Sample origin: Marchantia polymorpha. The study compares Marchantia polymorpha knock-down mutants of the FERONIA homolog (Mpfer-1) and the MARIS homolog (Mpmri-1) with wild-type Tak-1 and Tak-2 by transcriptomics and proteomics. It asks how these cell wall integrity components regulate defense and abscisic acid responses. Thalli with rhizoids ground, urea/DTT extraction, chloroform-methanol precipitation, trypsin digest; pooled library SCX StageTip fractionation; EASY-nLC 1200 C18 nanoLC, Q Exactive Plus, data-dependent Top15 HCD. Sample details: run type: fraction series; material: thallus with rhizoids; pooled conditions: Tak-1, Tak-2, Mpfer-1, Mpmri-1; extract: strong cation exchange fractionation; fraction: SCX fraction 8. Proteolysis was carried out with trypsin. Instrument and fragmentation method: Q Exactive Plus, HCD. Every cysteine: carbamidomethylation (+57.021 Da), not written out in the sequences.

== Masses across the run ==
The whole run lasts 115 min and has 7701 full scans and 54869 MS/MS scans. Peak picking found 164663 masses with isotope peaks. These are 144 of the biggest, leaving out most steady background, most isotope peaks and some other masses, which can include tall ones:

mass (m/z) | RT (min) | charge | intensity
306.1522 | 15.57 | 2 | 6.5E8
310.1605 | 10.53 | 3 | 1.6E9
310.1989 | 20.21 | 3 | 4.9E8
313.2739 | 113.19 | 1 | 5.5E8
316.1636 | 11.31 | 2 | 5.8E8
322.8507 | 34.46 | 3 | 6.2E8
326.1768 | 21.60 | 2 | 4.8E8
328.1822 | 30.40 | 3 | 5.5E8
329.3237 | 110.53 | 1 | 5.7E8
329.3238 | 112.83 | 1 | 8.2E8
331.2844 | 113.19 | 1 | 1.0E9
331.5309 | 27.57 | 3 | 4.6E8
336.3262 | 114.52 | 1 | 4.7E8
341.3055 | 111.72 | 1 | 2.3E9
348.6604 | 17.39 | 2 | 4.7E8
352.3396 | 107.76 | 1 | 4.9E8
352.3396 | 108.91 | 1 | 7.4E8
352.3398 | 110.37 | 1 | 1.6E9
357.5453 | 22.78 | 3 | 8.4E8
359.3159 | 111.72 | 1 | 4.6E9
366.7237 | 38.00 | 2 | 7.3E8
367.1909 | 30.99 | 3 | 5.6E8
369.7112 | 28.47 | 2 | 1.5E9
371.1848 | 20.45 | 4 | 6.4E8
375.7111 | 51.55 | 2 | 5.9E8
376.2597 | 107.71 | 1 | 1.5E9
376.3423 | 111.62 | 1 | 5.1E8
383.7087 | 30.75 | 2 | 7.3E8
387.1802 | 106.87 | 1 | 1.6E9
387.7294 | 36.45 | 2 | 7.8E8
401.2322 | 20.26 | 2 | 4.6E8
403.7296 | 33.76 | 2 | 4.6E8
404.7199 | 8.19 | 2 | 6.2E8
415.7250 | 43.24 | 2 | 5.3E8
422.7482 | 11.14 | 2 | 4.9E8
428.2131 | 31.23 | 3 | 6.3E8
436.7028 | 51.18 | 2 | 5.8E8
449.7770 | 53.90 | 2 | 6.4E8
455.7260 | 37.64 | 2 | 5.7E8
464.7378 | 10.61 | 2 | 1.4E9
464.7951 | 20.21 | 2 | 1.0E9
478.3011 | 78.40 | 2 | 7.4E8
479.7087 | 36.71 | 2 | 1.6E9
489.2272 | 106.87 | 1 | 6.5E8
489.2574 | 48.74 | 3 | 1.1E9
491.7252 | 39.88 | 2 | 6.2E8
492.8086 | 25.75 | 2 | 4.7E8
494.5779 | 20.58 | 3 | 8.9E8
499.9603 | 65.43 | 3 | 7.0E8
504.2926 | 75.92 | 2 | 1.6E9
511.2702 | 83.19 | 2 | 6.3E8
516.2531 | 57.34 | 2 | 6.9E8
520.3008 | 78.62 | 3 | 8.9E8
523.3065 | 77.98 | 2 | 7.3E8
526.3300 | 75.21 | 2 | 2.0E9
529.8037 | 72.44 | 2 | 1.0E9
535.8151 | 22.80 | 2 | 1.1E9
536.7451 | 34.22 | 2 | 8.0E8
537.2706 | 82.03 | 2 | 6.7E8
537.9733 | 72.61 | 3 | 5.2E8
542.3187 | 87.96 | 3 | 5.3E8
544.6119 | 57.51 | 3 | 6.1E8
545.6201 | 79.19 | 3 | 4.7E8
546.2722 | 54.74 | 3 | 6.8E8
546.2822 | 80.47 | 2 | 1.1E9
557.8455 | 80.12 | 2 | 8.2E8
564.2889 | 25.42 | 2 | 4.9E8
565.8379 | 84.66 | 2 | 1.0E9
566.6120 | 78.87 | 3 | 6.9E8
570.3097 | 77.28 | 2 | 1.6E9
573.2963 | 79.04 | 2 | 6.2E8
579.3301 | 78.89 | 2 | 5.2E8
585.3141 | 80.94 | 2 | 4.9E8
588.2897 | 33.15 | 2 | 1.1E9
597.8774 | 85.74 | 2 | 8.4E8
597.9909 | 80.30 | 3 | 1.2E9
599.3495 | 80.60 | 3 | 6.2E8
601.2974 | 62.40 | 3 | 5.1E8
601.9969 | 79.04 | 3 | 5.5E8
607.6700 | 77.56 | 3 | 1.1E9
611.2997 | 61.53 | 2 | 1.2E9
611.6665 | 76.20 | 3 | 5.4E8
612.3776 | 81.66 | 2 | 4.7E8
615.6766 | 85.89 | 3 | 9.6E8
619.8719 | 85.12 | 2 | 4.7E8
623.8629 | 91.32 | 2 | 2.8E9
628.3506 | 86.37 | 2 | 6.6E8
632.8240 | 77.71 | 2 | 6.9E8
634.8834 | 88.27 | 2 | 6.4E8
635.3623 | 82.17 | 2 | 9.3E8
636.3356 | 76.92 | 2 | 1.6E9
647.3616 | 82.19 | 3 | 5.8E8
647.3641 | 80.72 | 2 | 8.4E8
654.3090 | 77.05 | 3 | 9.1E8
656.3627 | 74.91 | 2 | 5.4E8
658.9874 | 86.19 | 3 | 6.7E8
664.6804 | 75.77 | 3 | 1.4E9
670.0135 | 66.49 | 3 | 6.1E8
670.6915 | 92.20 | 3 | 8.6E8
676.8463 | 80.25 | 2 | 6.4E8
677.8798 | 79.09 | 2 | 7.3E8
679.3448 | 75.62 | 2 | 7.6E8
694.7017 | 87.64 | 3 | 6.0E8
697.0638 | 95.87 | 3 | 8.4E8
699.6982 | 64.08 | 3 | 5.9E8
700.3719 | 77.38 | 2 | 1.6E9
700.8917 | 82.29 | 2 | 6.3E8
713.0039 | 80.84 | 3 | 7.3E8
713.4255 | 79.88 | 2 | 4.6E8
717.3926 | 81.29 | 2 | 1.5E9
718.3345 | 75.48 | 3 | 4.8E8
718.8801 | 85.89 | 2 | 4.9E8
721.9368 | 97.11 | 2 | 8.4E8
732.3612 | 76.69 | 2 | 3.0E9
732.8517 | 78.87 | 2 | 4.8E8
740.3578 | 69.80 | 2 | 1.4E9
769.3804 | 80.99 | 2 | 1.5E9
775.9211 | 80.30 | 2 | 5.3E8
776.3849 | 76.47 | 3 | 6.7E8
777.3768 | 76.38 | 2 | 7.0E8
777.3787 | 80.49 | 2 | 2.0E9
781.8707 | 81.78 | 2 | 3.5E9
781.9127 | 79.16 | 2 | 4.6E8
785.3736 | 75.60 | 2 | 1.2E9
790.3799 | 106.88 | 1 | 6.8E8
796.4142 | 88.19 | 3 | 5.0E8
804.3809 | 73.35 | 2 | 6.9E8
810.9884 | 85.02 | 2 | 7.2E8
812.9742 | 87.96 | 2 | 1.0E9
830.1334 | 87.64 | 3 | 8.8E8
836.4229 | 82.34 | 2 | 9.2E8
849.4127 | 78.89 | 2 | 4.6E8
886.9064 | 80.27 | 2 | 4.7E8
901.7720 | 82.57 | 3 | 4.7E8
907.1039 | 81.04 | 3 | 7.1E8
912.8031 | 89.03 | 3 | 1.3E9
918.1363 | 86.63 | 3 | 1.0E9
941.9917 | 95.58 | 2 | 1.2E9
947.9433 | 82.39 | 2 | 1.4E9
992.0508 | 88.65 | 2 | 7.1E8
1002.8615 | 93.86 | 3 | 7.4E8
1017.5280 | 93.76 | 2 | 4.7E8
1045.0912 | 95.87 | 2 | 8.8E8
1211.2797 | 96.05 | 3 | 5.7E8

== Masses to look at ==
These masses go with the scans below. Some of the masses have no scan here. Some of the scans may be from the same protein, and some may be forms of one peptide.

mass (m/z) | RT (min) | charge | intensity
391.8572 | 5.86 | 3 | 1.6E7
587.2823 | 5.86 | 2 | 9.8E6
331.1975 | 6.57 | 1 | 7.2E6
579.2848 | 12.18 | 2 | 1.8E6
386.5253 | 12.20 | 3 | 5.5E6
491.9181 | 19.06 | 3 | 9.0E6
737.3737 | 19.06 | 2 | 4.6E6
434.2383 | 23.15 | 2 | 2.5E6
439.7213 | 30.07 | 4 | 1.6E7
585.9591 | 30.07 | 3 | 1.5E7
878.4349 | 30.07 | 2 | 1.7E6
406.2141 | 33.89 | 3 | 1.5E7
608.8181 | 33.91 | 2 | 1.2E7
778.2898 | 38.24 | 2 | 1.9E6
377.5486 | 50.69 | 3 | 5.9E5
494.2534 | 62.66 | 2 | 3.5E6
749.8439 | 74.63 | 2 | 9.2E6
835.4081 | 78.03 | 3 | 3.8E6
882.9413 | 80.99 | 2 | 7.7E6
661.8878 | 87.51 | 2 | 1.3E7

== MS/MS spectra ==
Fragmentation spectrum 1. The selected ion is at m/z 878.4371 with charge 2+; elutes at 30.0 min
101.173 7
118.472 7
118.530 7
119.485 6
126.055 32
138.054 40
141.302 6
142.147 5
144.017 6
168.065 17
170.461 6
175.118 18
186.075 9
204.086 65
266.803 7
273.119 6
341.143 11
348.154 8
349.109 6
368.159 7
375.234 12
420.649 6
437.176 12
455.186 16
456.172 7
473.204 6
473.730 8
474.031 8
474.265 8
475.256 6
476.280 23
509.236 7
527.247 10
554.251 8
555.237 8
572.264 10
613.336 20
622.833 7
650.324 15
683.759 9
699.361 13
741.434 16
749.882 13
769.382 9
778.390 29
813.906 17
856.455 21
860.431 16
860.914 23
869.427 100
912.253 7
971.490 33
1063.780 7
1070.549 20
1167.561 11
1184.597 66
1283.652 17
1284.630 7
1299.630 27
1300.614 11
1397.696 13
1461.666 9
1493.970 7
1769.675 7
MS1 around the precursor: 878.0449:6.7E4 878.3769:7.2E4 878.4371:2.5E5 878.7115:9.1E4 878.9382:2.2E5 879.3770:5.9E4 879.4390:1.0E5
Fragment annotation: y1 +R at 175.118, y3 +SL at 375.234, y4 +T at 476.280, y5 +H at 613.336, y6 +K at 741.434, y7 +D at 856.455, y8 +D at 971.490, y9 +V at 1070.549, y10 +N at 1184.597, y11 +V at 1283.652, y12 +N at 1397.696, y12^2+ at 699.361, y13^2+ +T at 749.882, y14^2+ +G at 778.390, y15^2+ +A at 813.906, b5 at 473.204, b6 +V at 572.264, y10-NH3 at 1167.561, y14-H2O^2+ at 769.382, b4-H2O at 341.143, b5-H2O at 455.186, b5-NH3 at 456.172, b6-H2O at 554.251, b6-NH3 at 555.237, parent-H2O^2+ at 869.427, internal GTN at 273.119
Rank 1: EAGTNVNVDDKHTSLR, high
Source protein: NADP-dependent oxidoreductase domain-containing protein (AXG93_829s1090, A0A176W212)

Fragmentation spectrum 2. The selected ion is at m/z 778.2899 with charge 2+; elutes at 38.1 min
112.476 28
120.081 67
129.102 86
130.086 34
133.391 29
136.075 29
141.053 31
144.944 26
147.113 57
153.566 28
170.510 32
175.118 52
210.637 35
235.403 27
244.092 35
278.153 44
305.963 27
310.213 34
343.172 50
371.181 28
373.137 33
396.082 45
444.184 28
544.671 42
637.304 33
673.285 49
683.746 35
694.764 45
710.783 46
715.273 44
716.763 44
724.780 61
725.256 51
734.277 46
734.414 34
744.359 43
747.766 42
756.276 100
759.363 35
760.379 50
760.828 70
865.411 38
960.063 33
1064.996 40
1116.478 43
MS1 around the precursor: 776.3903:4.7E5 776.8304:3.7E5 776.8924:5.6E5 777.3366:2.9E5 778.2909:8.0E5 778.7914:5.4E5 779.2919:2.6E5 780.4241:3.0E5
Fragment annotation: -
Rank 1: no confident match

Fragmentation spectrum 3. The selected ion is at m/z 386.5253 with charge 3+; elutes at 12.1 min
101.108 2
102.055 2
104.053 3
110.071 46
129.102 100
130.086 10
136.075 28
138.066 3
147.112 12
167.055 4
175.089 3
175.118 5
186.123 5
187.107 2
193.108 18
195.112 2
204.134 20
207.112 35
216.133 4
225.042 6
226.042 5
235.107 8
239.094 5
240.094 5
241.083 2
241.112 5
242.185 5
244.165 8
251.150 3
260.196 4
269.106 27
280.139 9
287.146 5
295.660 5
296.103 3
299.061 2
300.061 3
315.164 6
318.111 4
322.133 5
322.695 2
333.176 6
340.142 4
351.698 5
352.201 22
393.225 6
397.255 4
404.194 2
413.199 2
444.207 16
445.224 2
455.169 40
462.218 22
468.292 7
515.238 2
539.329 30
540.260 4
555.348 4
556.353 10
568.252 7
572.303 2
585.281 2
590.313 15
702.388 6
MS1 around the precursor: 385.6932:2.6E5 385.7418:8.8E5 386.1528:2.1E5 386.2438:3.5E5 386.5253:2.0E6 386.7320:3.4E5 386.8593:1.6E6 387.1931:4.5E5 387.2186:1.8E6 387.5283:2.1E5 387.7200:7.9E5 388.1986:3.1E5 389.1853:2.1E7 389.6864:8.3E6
Fragment annotation: y1 +K at 147.112, y2 +G at 204.134, y3 +E at 333.176, y4 +E at 462.218, y5 +K at 590.313, y5^2+ at 295.660, y6^2+ +L at 352.201, b2 +HM at 269.106, b3 +A at 340.142, b4 +D at 455.169, b5 +L at 568.252, b7^2+ +KE at 413.199, y1-H2O at 129.102, y1-NH3 at 130.086, y2-H2O at 186.123, y2-NH3 at 187.107, y3-H2O at 315.164, y4-H2O at 444.207, y5-H2O at 572.303, y5-NH3^2+ at 287.146, b3-H2O at 322.133, b7-H2O^2+ at 404.194, a2 at 241.112, a5 at 540.260, internal LK at 242.185, internal MAD at 318.111, K immonium at 101.108, E immonium at 102.055, M immonium at 104.053, H immonium at 110.071
Rank 1: HMADLKEEGK, high
Source protein: NADP-dependent oxidoreductase domain-containing protein (AXG93_829s1090, A0A176W212)

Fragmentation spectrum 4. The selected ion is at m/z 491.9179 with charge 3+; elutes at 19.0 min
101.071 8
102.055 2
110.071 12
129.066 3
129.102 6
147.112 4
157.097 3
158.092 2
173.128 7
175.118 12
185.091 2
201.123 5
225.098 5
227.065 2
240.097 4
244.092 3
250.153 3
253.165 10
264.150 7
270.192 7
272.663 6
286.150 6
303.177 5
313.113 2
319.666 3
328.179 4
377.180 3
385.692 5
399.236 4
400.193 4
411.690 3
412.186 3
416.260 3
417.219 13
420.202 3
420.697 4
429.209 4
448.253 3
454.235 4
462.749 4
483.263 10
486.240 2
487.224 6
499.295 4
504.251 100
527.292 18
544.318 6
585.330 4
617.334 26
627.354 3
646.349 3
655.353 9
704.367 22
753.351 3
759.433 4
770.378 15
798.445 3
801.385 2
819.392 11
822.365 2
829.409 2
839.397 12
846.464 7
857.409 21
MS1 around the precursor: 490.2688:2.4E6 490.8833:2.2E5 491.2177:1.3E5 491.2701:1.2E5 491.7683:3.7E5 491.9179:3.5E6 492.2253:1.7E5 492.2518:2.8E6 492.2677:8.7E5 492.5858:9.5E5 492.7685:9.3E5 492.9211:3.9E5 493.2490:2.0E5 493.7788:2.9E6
Fragment annotation: y1 +R at 175.118, y2 +Q at 303.177, y3 +N at 417.219, y4 +S at 504.251, y5 +I at 617.334, y6 +S at 704.367, y7 +D at 819.392, b2 +LR at 270.192, b3 +E at 399.236, b4 +Q at 527.292, b4^2+ at 264.150, b5 +Q at 655.353, b5^2+ at 328.179, b6 +D at 770.378, b6^2+ at 385.692, b7 +S at 857.409, b7^2+ at 429.209, y1-NH3 at 158.092, y2-NH3 at 286.150, y3-NH3 at 400.193, y4-NH3 at 487.224, y7-H2O at 801.385, b2-NH3 at 253.165, b5-NH3^2+ at 319.666, b6-NH3 at 753.351, b6-NH3^2+ at 377.180, b7-H2O at 839.397, b7-H2O^2+ at 420.202, b7-NH3^2+ at 420.697, a4 at 499.295, a5 at 627.354, a7 at 829.409, parent-NH3^3+ at 486.240, internal SI-CO at 173.128, internal SI at 201.123, internal QD at 244.092, Q immonium at 101.071, E immonium at 102.055
Rank 1: LREQQDSISNQR, high
Source protein: Prokaryotic-type class I peptide chain release factors domain-containing protein (AXG93_2931s1460, A0A176VWX4)

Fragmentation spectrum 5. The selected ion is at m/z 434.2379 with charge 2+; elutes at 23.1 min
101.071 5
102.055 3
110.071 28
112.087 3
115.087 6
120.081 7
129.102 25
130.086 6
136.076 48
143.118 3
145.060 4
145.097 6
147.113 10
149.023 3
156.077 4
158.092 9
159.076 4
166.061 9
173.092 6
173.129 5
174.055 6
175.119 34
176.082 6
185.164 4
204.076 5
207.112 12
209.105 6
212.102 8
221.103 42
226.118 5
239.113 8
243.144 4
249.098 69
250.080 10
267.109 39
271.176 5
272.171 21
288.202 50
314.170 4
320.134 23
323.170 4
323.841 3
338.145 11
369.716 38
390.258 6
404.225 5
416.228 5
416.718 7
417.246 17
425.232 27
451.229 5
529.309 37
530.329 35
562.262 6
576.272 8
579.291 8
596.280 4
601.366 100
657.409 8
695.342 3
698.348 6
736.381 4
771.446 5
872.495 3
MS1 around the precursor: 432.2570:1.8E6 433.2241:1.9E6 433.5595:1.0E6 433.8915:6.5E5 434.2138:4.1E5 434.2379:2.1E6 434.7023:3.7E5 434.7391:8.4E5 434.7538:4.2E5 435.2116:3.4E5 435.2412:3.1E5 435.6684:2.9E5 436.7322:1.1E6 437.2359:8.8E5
Fragment annotation: y1 +R at 175.119, y2 +I at 288.202, y3 +E at 417.246, y4 +L at 530.329, y5 +A at 601.366, y6^2+ +H at 369.716, b2 +EH at 267.109, b3 +A at 338.145, b4 +L at 451.229, b4^2+ at 226.118, y1-NH3 at 158.092, y2-NH3 at 271.176, b2-H2O at 249.098, b3-H2O at 320.134, b5-H2O at 562.262, a1 at 102.055, a2 at 239.113, parent-H2O^2+ at 425.232, internal HA at 209.105, internal ALE at 314.170, H immonium at 110.071, R-NH3 immonium at 112.087
Rank 1: EHALEIR, high
Source protein: Nitroreductase domain-containing protein (AXG93_406s1050, A0A176VB70)

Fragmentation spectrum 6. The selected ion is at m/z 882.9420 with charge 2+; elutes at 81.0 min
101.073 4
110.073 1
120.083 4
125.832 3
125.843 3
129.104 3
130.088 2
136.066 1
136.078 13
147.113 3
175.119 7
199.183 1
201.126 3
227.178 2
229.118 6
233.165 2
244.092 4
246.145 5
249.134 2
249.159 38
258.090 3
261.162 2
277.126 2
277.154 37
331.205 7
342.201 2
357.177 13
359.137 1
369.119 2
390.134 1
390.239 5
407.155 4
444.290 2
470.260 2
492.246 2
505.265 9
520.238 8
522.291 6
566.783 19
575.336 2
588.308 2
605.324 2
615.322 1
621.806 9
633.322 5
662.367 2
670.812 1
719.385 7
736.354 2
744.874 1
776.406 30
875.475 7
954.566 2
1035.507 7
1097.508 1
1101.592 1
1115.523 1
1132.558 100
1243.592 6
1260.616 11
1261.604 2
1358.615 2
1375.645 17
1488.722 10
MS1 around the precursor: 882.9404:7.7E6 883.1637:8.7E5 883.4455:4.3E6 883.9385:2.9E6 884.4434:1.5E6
Fragment annotation: y1 +R at 175.119, y3 +GV at 331.205, y4 +I at 444.290, y5 +M at 575.336, y6 +S at 662.367, y7 +G at 719.385, y8 +G at 776.406, y9 +V at 875.475, y10 +C at 1035.507, y11 +P at 1132.558, y11^2+ at 566.783, y12 +Q at 1260.616, y13 +D at 1375.645, y14 +L at 1488.722, y14^2+ at 744.874, b2 +YI at 277.154, b3 +L at 390.239, b4 +D at 505.265, b5 +Q at 633.322, y11-NH3 at 1115.523, y12-NH3 at 1243.592, y12-H2O^2+ at 621.806, y13-NH3 at 1358.615, y14-NH3^2+ at 736.354, a2 at 249.159, a5 at 605.324, internal LD at 229.118, internal DQ at 244.092, internal PC at 258.090, internal ILD at 342.201, internal LDQ at 357.177, internal ILDQ at 470.260, Y immonium at 136.078
Rank 1: YILDQPCVGGSMIGVR, high
Source protein: NADP-dependent oxidoreductase domain-containing protein (AXG93_829s1090, A0A176W212)

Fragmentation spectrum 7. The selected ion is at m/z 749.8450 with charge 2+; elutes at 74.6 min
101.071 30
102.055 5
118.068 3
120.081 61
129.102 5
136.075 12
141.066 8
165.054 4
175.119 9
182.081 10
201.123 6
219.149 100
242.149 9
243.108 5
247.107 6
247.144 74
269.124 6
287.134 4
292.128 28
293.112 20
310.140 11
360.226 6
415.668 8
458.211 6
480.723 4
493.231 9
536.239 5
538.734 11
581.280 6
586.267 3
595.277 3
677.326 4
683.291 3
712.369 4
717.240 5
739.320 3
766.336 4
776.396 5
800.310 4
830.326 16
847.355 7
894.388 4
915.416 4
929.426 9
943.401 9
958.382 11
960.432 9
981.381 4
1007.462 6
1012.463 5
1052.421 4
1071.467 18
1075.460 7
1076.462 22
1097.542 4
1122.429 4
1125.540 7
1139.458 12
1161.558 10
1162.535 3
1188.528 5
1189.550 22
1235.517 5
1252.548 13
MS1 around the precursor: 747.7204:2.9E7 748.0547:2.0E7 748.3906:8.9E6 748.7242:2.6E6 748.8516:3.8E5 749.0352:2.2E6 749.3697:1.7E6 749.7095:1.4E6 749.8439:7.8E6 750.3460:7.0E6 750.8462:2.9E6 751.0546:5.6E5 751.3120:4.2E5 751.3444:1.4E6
Fragment annotation: -
Rank 1: unknown

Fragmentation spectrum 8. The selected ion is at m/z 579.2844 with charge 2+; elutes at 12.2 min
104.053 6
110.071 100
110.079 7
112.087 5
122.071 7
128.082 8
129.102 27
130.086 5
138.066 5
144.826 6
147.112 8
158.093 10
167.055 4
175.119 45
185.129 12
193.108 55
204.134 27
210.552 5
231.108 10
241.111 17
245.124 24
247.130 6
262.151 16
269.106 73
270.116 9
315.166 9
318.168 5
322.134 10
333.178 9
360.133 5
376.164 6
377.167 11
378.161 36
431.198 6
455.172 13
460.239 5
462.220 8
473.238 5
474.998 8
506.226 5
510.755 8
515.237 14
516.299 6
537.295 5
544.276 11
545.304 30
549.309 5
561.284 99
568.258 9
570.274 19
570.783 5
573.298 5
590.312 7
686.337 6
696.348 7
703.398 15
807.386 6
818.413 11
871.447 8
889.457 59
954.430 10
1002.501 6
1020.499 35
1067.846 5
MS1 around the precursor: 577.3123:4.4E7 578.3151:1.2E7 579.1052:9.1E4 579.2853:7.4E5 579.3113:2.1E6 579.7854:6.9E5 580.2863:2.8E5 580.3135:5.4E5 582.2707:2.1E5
Same neutral mass as scan 3, at another charge and at about the same time. The peaks in common include that scan's b2, b4, b5, y1, y2, y3, y4 and y5.
Fragment annotation: y1 +K at 147.112, y2 +G at 204.134, y3 +E at 333.178, y4 +E at 462.220, y5 +K at 590.312, y6 +L at 703.398, y7 +D at 818.413, y8 +A at 889.457, y9 +M at 1020.499, y9^2+ at 510.755, b2 +HM at 269.106, b4 +AD at 455.172, b5 +L at 568.258, b6 +K at 696.348, b8 +EE at 954.430, b9^2+ +G at 506.226, y1-H2O at 129.102, y1-NH3 at 130.086, y3-H2O at 315.166, y8-H2O at 871.447, y9-H2O at 1002.501, b3-H2O at 322.134, b7-H2O at 807.386, a2 at 241.111, parent-H2O^2+ at 570.274, internal MADL at 431.198, M immonium at 104.053, H immonium at 110.071
Rank 1: HMADLKEEGK, high
Source protein: NADP-dependent oxidoreductase domain-containing protein (AXG93_829s1090, A0A176W212)

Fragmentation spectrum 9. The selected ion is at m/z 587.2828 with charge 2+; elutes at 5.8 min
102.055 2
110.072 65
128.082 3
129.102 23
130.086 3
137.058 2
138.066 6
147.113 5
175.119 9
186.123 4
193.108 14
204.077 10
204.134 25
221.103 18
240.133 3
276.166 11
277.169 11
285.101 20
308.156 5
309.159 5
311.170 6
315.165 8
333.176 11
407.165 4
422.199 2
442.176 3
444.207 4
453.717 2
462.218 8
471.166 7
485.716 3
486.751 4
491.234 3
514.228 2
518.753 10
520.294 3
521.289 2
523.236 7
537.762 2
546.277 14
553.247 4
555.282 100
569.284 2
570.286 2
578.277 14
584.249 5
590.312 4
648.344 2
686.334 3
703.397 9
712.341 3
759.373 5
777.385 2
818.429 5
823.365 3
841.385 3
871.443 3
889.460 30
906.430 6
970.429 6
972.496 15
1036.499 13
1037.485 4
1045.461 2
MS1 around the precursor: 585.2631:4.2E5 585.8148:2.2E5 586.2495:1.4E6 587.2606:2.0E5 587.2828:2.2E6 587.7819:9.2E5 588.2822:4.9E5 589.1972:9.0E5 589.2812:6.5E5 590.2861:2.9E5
Relative to scan 8, this peptide measures about 16.00 Da heavier. Recurring here: scan 8's y1, y2, y3, y4, y5, y6, y7 and y8. Shifted by that mass: scan 8's b2 to 285.101, b4 to 471.166, b5 to 584.249, b6 to 712.341, b8 to 970.429.
Fragment annotation: y1 +K at 147.113, y2 +G at 204.134, y3 +E at 333.176, y4 +E at 462.218, y5 +K at 590.312, y6 +L at 703.397, y7 +D at 818.429, y8 +A at 889.460, y9 +M(ox) at 1036.499, y9^2+ at 518.753, b2 +HM(ox) at 285.101, b4 +AD at 471.166, b5 +L at 584.249, b6 +K at 712.341, b7 +E at 841.385, b8 +E at 970.429, b8^2+ at 485.716, b9^2+ +G at 514.228, y1-H2O at 129.102, y1-NH3 at 130.086, y2-H2O at 186.123, y3-H2O at 315.165, y4-H2O at 444.207, y8-H2O at 871.443, y9-CH4SO at 972.496, y9-CH4SO^2+ at 486.751, b2-CH4SO at 221.103, b4-CH4SO at 407.165, b6-CH4SO at 648.344, b7-CH4SO at 777.385, b8-CH4SO at 906.430, parent-CH4SO^2+ at 555.282, parent-H2O^2+ at 578.277, E immonium at 102.055, H immonium at 110.072
Rank 1: HM(ox)ADLKEEGK, high
Source protein: NADP-dependent oxidoreductase domain-containing protein (AXG93_829s1090, A0A176W212)

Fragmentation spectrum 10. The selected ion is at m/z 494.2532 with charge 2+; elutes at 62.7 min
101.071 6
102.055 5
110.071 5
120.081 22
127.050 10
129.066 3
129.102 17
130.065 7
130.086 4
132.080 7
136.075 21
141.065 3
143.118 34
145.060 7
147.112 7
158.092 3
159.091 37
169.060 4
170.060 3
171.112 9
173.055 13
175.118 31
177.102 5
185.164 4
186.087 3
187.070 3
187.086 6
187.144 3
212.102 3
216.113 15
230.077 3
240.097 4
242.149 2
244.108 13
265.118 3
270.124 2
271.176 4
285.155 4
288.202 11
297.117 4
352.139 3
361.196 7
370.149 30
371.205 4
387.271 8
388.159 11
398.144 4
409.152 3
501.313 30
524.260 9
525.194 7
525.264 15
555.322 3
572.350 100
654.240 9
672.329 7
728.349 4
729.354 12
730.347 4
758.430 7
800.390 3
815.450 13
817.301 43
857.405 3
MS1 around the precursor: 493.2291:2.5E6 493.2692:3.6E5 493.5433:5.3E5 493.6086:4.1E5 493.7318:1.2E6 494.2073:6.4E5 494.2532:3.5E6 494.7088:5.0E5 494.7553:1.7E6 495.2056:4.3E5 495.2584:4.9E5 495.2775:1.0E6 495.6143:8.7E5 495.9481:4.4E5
Fragment annotation: y1 +R at 175.118, y2 +I at 288.202, y3 +V at 387.271, y4 +N at 501.313, y5 +A at 572.350, y6 +W at 758.430, y7 +G at 815.450, b2 +GD at 173.055, b3 +G at 230.077, y1-NH3 at 158.092, y2-NH3 at 271.176, y5-NH3 at 555.322, y6-NH3^2+ at 371.205, b4-H2O at 398.144, a2 at 145.060, internal AN at 186.087, internal GW-CO at 216.113, internal GW at 244.108, internal ANV at 285.155, W immonium at 159.091
Rank 1: GDGWANVIR, high
Source protein: Uncharacterized protein (Mp_7g03290, A0AAF6BVP6)

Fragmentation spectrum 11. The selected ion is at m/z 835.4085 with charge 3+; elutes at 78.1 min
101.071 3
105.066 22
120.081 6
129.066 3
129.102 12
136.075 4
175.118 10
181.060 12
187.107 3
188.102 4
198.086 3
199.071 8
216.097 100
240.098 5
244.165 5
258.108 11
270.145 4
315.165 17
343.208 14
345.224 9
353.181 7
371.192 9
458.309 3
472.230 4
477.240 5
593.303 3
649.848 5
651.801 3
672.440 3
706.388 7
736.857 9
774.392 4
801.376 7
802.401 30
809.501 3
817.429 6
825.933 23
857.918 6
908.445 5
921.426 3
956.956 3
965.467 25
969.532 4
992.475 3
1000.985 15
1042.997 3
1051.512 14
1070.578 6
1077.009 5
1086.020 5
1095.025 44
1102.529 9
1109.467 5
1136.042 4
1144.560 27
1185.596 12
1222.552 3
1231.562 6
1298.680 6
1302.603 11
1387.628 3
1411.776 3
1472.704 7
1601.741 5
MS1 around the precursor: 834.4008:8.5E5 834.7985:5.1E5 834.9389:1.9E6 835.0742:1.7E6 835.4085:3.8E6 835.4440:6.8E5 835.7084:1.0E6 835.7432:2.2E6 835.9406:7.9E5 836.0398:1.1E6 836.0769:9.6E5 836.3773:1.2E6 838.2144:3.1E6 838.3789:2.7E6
Fragment annotation: y1 +R at 175.118, y5 at 477.240, y7^2+ +VE at 353.181, y8 +P at 802.401, y9 +Y at 965.467, y10 +H at 1102.529, y11 +E at 1231.562, y12 +A at 1302.603, y12^2+ at 651.801, y14 +GI at 1472.704, y14^2+ at 736.857, y15 +E at 1601.741, y15^2+ at 801.376, y16^2+ +L at 857.918, y17^2+ +T at 908.445, y19^2+ +AN at 1000.985, y20^2+ +T at 1051.512, y21^2+ +S at 1095.025, y22^2+ +V at 1144.560, b2 +SQ at 216.097, b3 +V at 315.165, y18-NH3^2+ at 956.956, y19-NH3^2+ at 992.475, y20-NH3^2+ at 1042.997, y21-H2O^2+ at 1086.020, y22-NH3^2+ at 1136.042, b2-H2O at 198.086, b2-NH3 at 199.071, a2 at 188.102, internal AG at 129.066, internal VS at 187.107, internal EGIA at 371.192, Q immonium at 101.071, Y immonium at 136.075
Rank 1: SQVSTANTLEGIAEHYPVESAGSR picked at isotope +1, high
Source protein: Uncharacterized protein (Mp_7g03290, A0AAF6BVP6)

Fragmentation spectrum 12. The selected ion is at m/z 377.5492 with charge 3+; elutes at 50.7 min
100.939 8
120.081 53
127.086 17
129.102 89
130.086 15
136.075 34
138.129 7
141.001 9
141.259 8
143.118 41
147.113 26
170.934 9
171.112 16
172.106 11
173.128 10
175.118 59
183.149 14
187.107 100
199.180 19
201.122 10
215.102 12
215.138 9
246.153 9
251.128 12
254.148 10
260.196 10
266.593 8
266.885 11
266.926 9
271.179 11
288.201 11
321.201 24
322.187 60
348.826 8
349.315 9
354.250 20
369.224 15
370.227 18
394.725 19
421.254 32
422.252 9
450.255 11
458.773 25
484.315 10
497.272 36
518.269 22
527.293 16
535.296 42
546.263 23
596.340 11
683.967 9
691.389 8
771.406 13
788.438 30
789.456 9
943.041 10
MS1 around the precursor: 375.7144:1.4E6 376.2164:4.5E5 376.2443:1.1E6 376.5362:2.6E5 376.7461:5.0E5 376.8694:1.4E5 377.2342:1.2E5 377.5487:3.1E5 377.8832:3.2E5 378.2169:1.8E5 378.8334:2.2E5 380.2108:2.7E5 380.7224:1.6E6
Fragment annotation: y1 +R at 175.118, y2 +F at 322.187, y3 +V at 421.254, y4 +N at 535.296, y6 +GV at 691.389, y7 +P at 788.438, y7^2+ at 394.725, y8^2+ +K at 458.773, b2 +DV at 215.102, b5 +KPG at 497.272, b6 +V at 596.340, y4-NH3 at 518.269, y7-NH3 at 771.406, y8-NH3^2+ at 450.255, a2 at 187.107, internal PGV at 254.148, F immonium at 120.081
Rank 1: DVKPGVNVFR, high
Source protein: DNA topoisomerase 6 subunit B (TOP6B, A0A176WA82)

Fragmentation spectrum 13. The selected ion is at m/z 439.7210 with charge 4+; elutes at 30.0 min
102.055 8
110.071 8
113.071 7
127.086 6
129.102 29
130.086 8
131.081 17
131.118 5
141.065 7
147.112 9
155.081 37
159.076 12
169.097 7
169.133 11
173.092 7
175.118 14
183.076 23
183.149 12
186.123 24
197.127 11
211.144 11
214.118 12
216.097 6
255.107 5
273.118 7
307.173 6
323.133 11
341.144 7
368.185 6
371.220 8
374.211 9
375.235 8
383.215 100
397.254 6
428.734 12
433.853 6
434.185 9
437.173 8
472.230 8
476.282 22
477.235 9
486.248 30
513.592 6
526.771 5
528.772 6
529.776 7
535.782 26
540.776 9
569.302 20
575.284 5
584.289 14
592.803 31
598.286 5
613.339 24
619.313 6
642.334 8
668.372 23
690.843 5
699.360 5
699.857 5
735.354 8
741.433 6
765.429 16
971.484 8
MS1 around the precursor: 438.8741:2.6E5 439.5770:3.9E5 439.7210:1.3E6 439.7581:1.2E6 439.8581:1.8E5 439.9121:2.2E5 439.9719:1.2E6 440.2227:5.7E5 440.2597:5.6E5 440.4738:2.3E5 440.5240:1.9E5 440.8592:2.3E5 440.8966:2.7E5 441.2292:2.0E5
Same neutral mass as scan 1, in a different charge state and at about the same time. Shared peaks include scan 1's y1, y3, y4, y5, y6, y8 and y12^2+.
Fragment annotation: y1 +R at 175.118, y3 +SL at 375.235, y4 +T at 476.282, y5 +H at 613.339, y5^2+ at 307.173, y6 +K at 741.433, y6^2+ at 371.220, y7^2+ +D at 428.734, y8 +D at 971.484, y8^2+ at 486.248, y9^2+ +V at 535.782, y10^2+ +N at 592.803, y11^2+ +V at 642.334, y12^2+ +N at 699.360, y8-H2O^2+ at 477.235, y9-H2O^2+ at 526.771, y10-NH3^2+ at 584.289, y12-NH3^2+ at 690.843, b2-H2O at 183.076, b4-H2O at 341.144, a1 at 102.055, a2 at 173.092, internal GTN-H2O at 255.107, internal GTN at 273.118, H immonium at 110.071, y12^2+ isotope at 699.857
Rank 1: EAGTNVNVDDKHTSLR, high
Source protein: NADP-dependent oxidoreductase domain-containing protein (AXG93_829s1090, A0A176W212)

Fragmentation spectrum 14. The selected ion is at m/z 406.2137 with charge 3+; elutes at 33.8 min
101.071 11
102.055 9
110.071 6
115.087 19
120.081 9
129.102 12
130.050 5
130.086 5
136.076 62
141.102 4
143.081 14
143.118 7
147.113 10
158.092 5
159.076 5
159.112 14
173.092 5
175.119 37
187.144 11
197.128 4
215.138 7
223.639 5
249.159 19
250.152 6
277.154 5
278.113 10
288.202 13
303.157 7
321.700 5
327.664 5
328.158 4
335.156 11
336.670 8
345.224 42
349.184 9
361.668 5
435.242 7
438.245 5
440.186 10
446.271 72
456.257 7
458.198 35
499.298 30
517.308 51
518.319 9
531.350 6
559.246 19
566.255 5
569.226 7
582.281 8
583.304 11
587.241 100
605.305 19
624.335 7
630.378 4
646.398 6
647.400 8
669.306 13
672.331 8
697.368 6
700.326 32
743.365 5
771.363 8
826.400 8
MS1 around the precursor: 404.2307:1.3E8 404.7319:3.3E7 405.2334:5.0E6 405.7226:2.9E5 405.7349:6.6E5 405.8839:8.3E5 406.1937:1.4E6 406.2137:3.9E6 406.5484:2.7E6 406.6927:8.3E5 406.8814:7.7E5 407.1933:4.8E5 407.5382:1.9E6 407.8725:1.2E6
Fragment annotation: y1 +R at 175.119, y2 +I at 288.202, y3 +G at 345.224, y4 +T at 446.271, y4^2+ at 223.639, y5 +A at 517.308, b4 at 458.198, b5 +E at 587.241, b6 +L at 700.326, b7 +A at 771.363, y1-NH3 at 158.092, y5-H2O at 499.298, y5-H2O^2+ at 250.152, b4-H2O at 440.186, b5-H2O at 569.226, a1 at 102.055, a5 at 559.246, a6 at 672.331, a7 at 743.365, internal TG at 159.076, internal AT at 173.092
Rank 1: ERGDELATGIR, high
Source protein: NADP-dependent oxidoreductase domain-containing protein (AXG93_829s1090, A0A176W212)

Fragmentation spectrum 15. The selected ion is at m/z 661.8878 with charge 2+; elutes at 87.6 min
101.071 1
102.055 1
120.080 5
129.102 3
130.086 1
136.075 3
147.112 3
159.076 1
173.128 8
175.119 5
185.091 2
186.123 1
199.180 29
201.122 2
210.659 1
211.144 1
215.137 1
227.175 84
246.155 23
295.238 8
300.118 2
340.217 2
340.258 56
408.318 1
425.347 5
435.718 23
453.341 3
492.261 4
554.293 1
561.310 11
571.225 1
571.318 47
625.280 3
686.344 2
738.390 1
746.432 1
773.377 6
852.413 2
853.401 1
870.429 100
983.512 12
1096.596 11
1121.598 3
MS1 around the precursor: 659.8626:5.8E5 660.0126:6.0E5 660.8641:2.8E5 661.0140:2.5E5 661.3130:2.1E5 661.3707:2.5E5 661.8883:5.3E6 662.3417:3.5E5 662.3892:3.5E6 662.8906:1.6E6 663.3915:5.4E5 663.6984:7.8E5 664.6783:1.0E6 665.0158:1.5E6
Fragment annotation: y1 +R at 175.119, y2 +A at 246.155, y5 +PLD at 571.318, y6 +D at 686.344, y7 +S at 773.377, y8 +P at 870.429, y8^2+ at 435.718, y9 +L at 983.512, y9^2+ at 492.261, y10 +L at 1096.596, b2 +LL at 227.175, b3 +L at 340.258, b4 +L at 453.341, y5-NH3 at 554.293, y8-H2O at 852.413, y8-NH3 at 853.401, a2 at 199.180, a4 at 425.347, internal PS at 185.091, internal LP at 211.144, internal PSD at 300.118, internal PSDPLD at 625.280
Rank 1: LLLLPSDPLDAR, high
Source protein: Prokaryotic-type class I peptide chain release factors domain-containing protein (AXG93_2931s1460, A0A176VWX4)

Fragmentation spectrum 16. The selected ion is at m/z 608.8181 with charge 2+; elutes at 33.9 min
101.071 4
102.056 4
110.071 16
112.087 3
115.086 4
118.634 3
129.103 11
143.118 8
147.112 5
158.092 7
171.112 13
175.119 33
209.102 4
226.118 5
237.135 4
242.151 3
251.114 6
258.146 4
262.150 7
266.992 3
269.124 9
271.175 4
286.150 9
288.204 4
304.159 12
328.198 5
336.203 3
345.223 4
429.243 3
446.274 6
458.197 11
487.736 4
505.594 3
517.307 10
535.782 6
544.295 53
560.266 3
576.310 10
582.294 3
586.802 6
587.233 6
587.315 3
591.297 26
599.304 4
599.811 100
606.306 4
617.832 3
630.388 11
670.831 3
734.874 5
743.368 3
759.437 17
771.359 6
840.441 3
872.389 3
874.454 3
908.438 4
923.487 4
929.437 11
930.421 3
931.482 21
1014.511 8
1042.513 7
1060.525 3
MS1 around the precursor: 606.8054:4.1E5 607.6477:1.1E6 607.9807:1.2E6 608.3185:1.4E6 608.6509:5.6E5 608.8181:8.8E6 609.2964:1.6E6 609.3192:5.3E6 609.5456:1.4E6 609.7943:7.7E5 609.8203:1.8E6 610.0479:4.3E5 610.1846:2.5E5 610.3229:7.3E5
The same neutral mass as scan 14, in a different charge state and at about the same time. The peaks in common include scan 14's b4, b5, b7, y1, y2, y3, y4 and y5.
Fragment annotation: y1 +R at 175.119, y2 +I at 288.204, y3 +G at 345.223, y4 +T at 446.274, y5 +A at 517.307, y6 +L at 630.388, y7 +E at 759.437, y8 +D at 874.454, y9 +G at 931.482, y10^2+ +R at 544.295, b2 +ER at 286.150, b4 +GD at 458.197, b5 +E at 587.233, b7 +LA at 771.359, b9 +TG at 929.437, b10 +I at 1042.513, y1-NH3 at 158.092, y2-NH3 at 271.175, y3-NH3 at 328.198, y4-NH3 at 429.243, y10-NH3^2+ at 535.782, b2-NH3 at 269.124, a1 at 102.056, a7 at 743.368, a10 at 1014.511, parent-H2O^2+ at 599.811, internal GI-CO at 143.118, internal GI at 171.112, R-NH3 immonium at 112.087
Rank 1: ERGDELATGIR, high
Source protein: NADP-dependent oxidoreductase domain-containing protein (AXG93_829s1090, A0A176W212)

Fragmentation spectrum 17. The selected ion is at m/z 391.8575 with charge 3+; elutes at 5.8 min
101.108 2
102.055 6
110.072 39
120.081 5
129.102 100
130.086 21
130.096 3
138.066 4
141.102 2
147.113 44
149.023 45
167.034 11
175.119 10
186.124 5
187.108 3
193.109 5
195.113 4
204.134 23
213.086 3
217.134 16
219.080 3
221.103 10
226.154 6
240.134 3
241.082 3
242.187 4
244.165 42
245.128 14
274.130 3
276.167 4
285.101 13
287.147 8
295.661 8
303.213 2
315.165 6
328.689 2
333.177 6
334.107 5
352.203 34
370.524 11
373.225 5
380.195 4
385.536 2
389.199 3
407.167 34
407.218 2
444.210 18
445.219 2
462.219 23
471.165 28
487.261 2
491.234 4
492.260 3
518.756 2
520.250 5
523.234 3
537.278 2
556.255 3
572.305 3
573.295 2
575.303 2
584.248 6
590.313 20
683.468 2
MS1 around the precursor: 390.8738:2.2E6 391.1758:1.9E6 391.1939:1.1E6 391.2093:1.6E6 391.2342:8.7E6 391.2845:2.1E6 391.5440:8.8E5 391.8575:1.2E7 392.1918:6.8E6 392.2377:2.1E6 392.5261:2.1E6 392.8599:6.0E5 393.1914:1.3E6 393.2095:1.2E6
The same neutral mass as scan 9, in a different charge state and at about the same time. Shared peaks include scan 9's b4, b5, y1, y2, y3, y4, y5 and y9^2+.
Fragment annotation: y1 +K at 147.113, y2 +G at 204.134, y3 +E at 333.177, y4 +E at 462.219, y5 +K at 590.313, y5^2+ at 295.661, y6^2+ +L at 352.203, y9^2+ +M(ox)AD at 518.756, b2 +HM(ox) at 285.101, b4 +AD at 471.165, b5 +L at 584.248, y1-H2O at 129.102, y1-NH3 at 130.086, y2-H2O at 186.124, y2-NH3 at 187.108, y3-H2O at 315.165, y4-H2O at 444.210, y5-H2O at 572.305, y5-NH3^2+ at 287.147, b2-CH4SO at 221.103, b4-CH4SO at 407.167, b5-CH4SO at 520.250, a5 at 556.255, parent-CH4SO^3+ at 370.524, internal M(ox)A at 219.080, internal LK at 242.187, internal M(ox)AD at 334.107, K immonium at 101.108, E immonium at 102.055, H immonium at 110.072
Rank 1: HM(ox)ADLKEEGK, high
Source protein: NADP-dependent oxidoreductase domain-containing protein (AXG93_829s1090, A0A176W212)

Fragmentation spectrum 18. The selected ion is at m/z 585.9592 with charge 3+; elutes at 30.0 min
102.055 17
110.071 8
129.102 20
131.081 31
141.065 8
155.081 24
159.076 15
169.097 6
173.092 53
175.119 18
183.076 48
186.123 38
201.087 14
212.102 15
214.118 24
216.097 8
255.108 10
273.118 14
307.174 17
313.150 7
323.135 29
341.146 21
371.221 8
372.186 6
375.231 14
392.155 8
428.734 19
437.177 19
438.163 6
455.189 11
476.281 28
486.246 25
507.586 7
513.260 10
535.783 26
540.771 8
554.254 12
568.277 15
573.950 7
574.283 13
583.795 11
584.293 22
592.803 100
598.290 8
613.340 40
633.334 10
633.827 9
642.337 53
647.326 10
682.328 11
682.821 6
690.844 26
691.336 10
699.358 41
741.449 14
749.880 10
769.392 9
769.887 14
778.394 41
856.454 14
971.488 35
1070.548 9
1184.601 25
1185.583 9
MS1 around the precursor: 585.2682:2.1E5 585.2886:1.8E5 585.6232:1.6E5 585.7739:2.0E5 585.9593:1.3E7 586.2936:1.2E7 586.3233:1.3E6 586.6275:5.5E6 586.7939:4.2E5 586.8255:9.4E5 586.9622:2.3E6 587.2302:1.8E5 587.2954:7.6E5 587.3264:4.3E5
The same neutral mass as scan 13, at another charge and at about the same time. Shared peaks include scan 13's y6^2+, y7^2+, y8, y8^2+, y9^2+, y10^2+, y11^2+ and y12^2+.
Fragment annotation: y1 +R at 175.119, y3 +SL at 375.231, y4 +T at 476.281, y5 +H at 613.340, y5^2+ at 307.174, y6^2+ +K at 371.221, y7 +D at 856.454, y7^2+ at 428.734, y8 +D at 971.488, y8^2+ at 486.246, y9 +V at 1070.548, y9^2+ at 535.783, y10 +N at 1184.601, y10^2+ at 592.803, y11^2+ +V at 642.337, y12^2+ +N at 699.358, y13^2+ +T at 749.880, y14^2+ +G at 778.394, b2 +EA at 201.087, y10-H2O^2+ at 583.795, y10-NH3^2+ at 584.293, y11-H2O^2+ at 633.334, y11-NH3^2+ at 633.827, y12-NH3^2+ at 690.844, y14-H2O^2+ at 769.392, y14-NH3^2+ at 769.887, b2-H2O at 183.076, b4-H2O at 341.146, b5-H2O at 455.189, b6-H2O at 554.254, a1 at 102.055, a2 at 173.092, internal GT-CO at 131.081, internal GT-H2O at 141.065, internal GT at 159.076, internal NV-CO at 186.123, internal NV at 214.118, internal TN at 216.097, internal GTN-H2O at 255.108, internal GTN at 273.118, internal GTNV at 372.186, H immonium at 110.071
Rank 1: EAGTNVNVDDKHTSLR, high
Source protein: NADP-dependent oxidoreductase domain-containing protein (AXG93_829s1090, A0A176W212)

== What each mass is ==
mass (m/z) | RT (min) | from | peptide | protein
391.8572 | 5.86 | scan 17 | HM(ox)ADLKEEGK | NADP-dependent oxidoreductase domain-containing protein (A0A176W212)
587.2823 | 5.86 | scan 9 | HM(ox)ADLKEEGK | NADP-dependent oxidoreductase domain-containing protein (A0A176W212)
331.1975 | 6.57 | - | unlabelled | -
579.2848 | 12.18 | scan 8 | HMADLKEEGK | NADP-dependent oxidoreductase domain-containing protein (A0A176W212)
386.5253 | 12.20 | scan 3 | HMADLKEEGK | NADP-dependent oxidoreductase domain-containing protein (A0A176W212)
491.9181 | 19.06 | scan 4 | LREQQDSISNQR | Prokaryotic-type class I peptide chain release factors domain-containing protein (A0A176VWX4)
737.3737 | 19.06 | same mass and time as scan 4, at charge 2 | LREQQDSISNQR | Prokaryotic-type class I peptide chain release factors domain-containing protein (A0A176VWX4)
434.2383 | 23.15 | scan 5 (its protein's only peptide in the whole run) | EHALEIR | Nitroreductase domain-containing protein (A0A176VB70) (rests on one peptide)
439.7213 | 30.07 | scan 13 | EAGTNVNVDDKHTSLR | NADP-dependent oxidoreductase domain-containing protein (A0A176W212)
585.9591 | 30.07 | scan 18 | EAGTNVNVDDKHTSLR | NADP-dependent oxidoreductase domain-containing protein (A0A176W212)
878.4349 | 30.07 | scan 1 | EAGTNVNVDDKHTSLR | NADP-dependent oxidoreductase domain-containing protein (A0A176W212)
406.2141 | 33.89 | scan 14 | ERGDELATGIR | NADP-dependent oxidoreductase domain-containing protein (A0A176W212)
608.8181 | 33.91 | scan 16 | ERGDELATGIR | NADP-dependent oxidoreductase domain-containing protein (A0A176W212)
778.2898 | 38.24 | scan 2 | unlabelled | -
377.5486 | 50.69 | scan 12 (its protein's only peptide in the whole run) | DVKPGVNVFR | TOP6B (rests on one peptide)
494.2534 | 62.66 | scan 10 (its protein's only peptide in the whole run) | GDGWANVIR | Uncharacterized protein (A0AAF6BVP6) (rests on one peptide)
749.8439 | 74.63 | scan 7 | unlabelled | -
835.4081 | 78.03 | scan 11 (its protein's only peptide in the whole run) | SQVSTANTLEGIAEHYPVESAGSR picked at isotope +1 | Uncharacterized protein (A0AAF6BVP6) (rests on one peptide)
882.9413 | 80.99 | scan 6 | YILDQPCVGGSMIGVR | NADP-dependent oxidoreductase domain-containing protein (A0A176W212)
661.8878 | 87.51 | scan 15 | LLLLPSDPLDAR | Prokaryotic-type class I peptide chain release factors domain-containing protein (A0A176VWX4)

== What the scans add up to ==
- Scans 1, 3, 6, 8, 9, 13, 14, 16, 17 and 18: 4 peptides of NADP-dependent oxidoreductase domain-containing protein (AXG93_829s1090, A0A176W212). These scans cover residues 49-64, 132-142, 196-205 and 333-348 of its 397 residues.
- Scans 4 and 15: 2 peptides of Prokaryotic-type class I peptide chain release factors domain-containing protein (AXG93_2931s1460, A0A176VWX4). These scans cover residues 175-186 and 359-370 of its 440 residues.
- Scans 10 and 11: 2 peptides of Uncharacterized protein (Mp_7g03290, A0AAF6BVP6). These scans cover residues 542-550 and 607-630 of its 662 residues.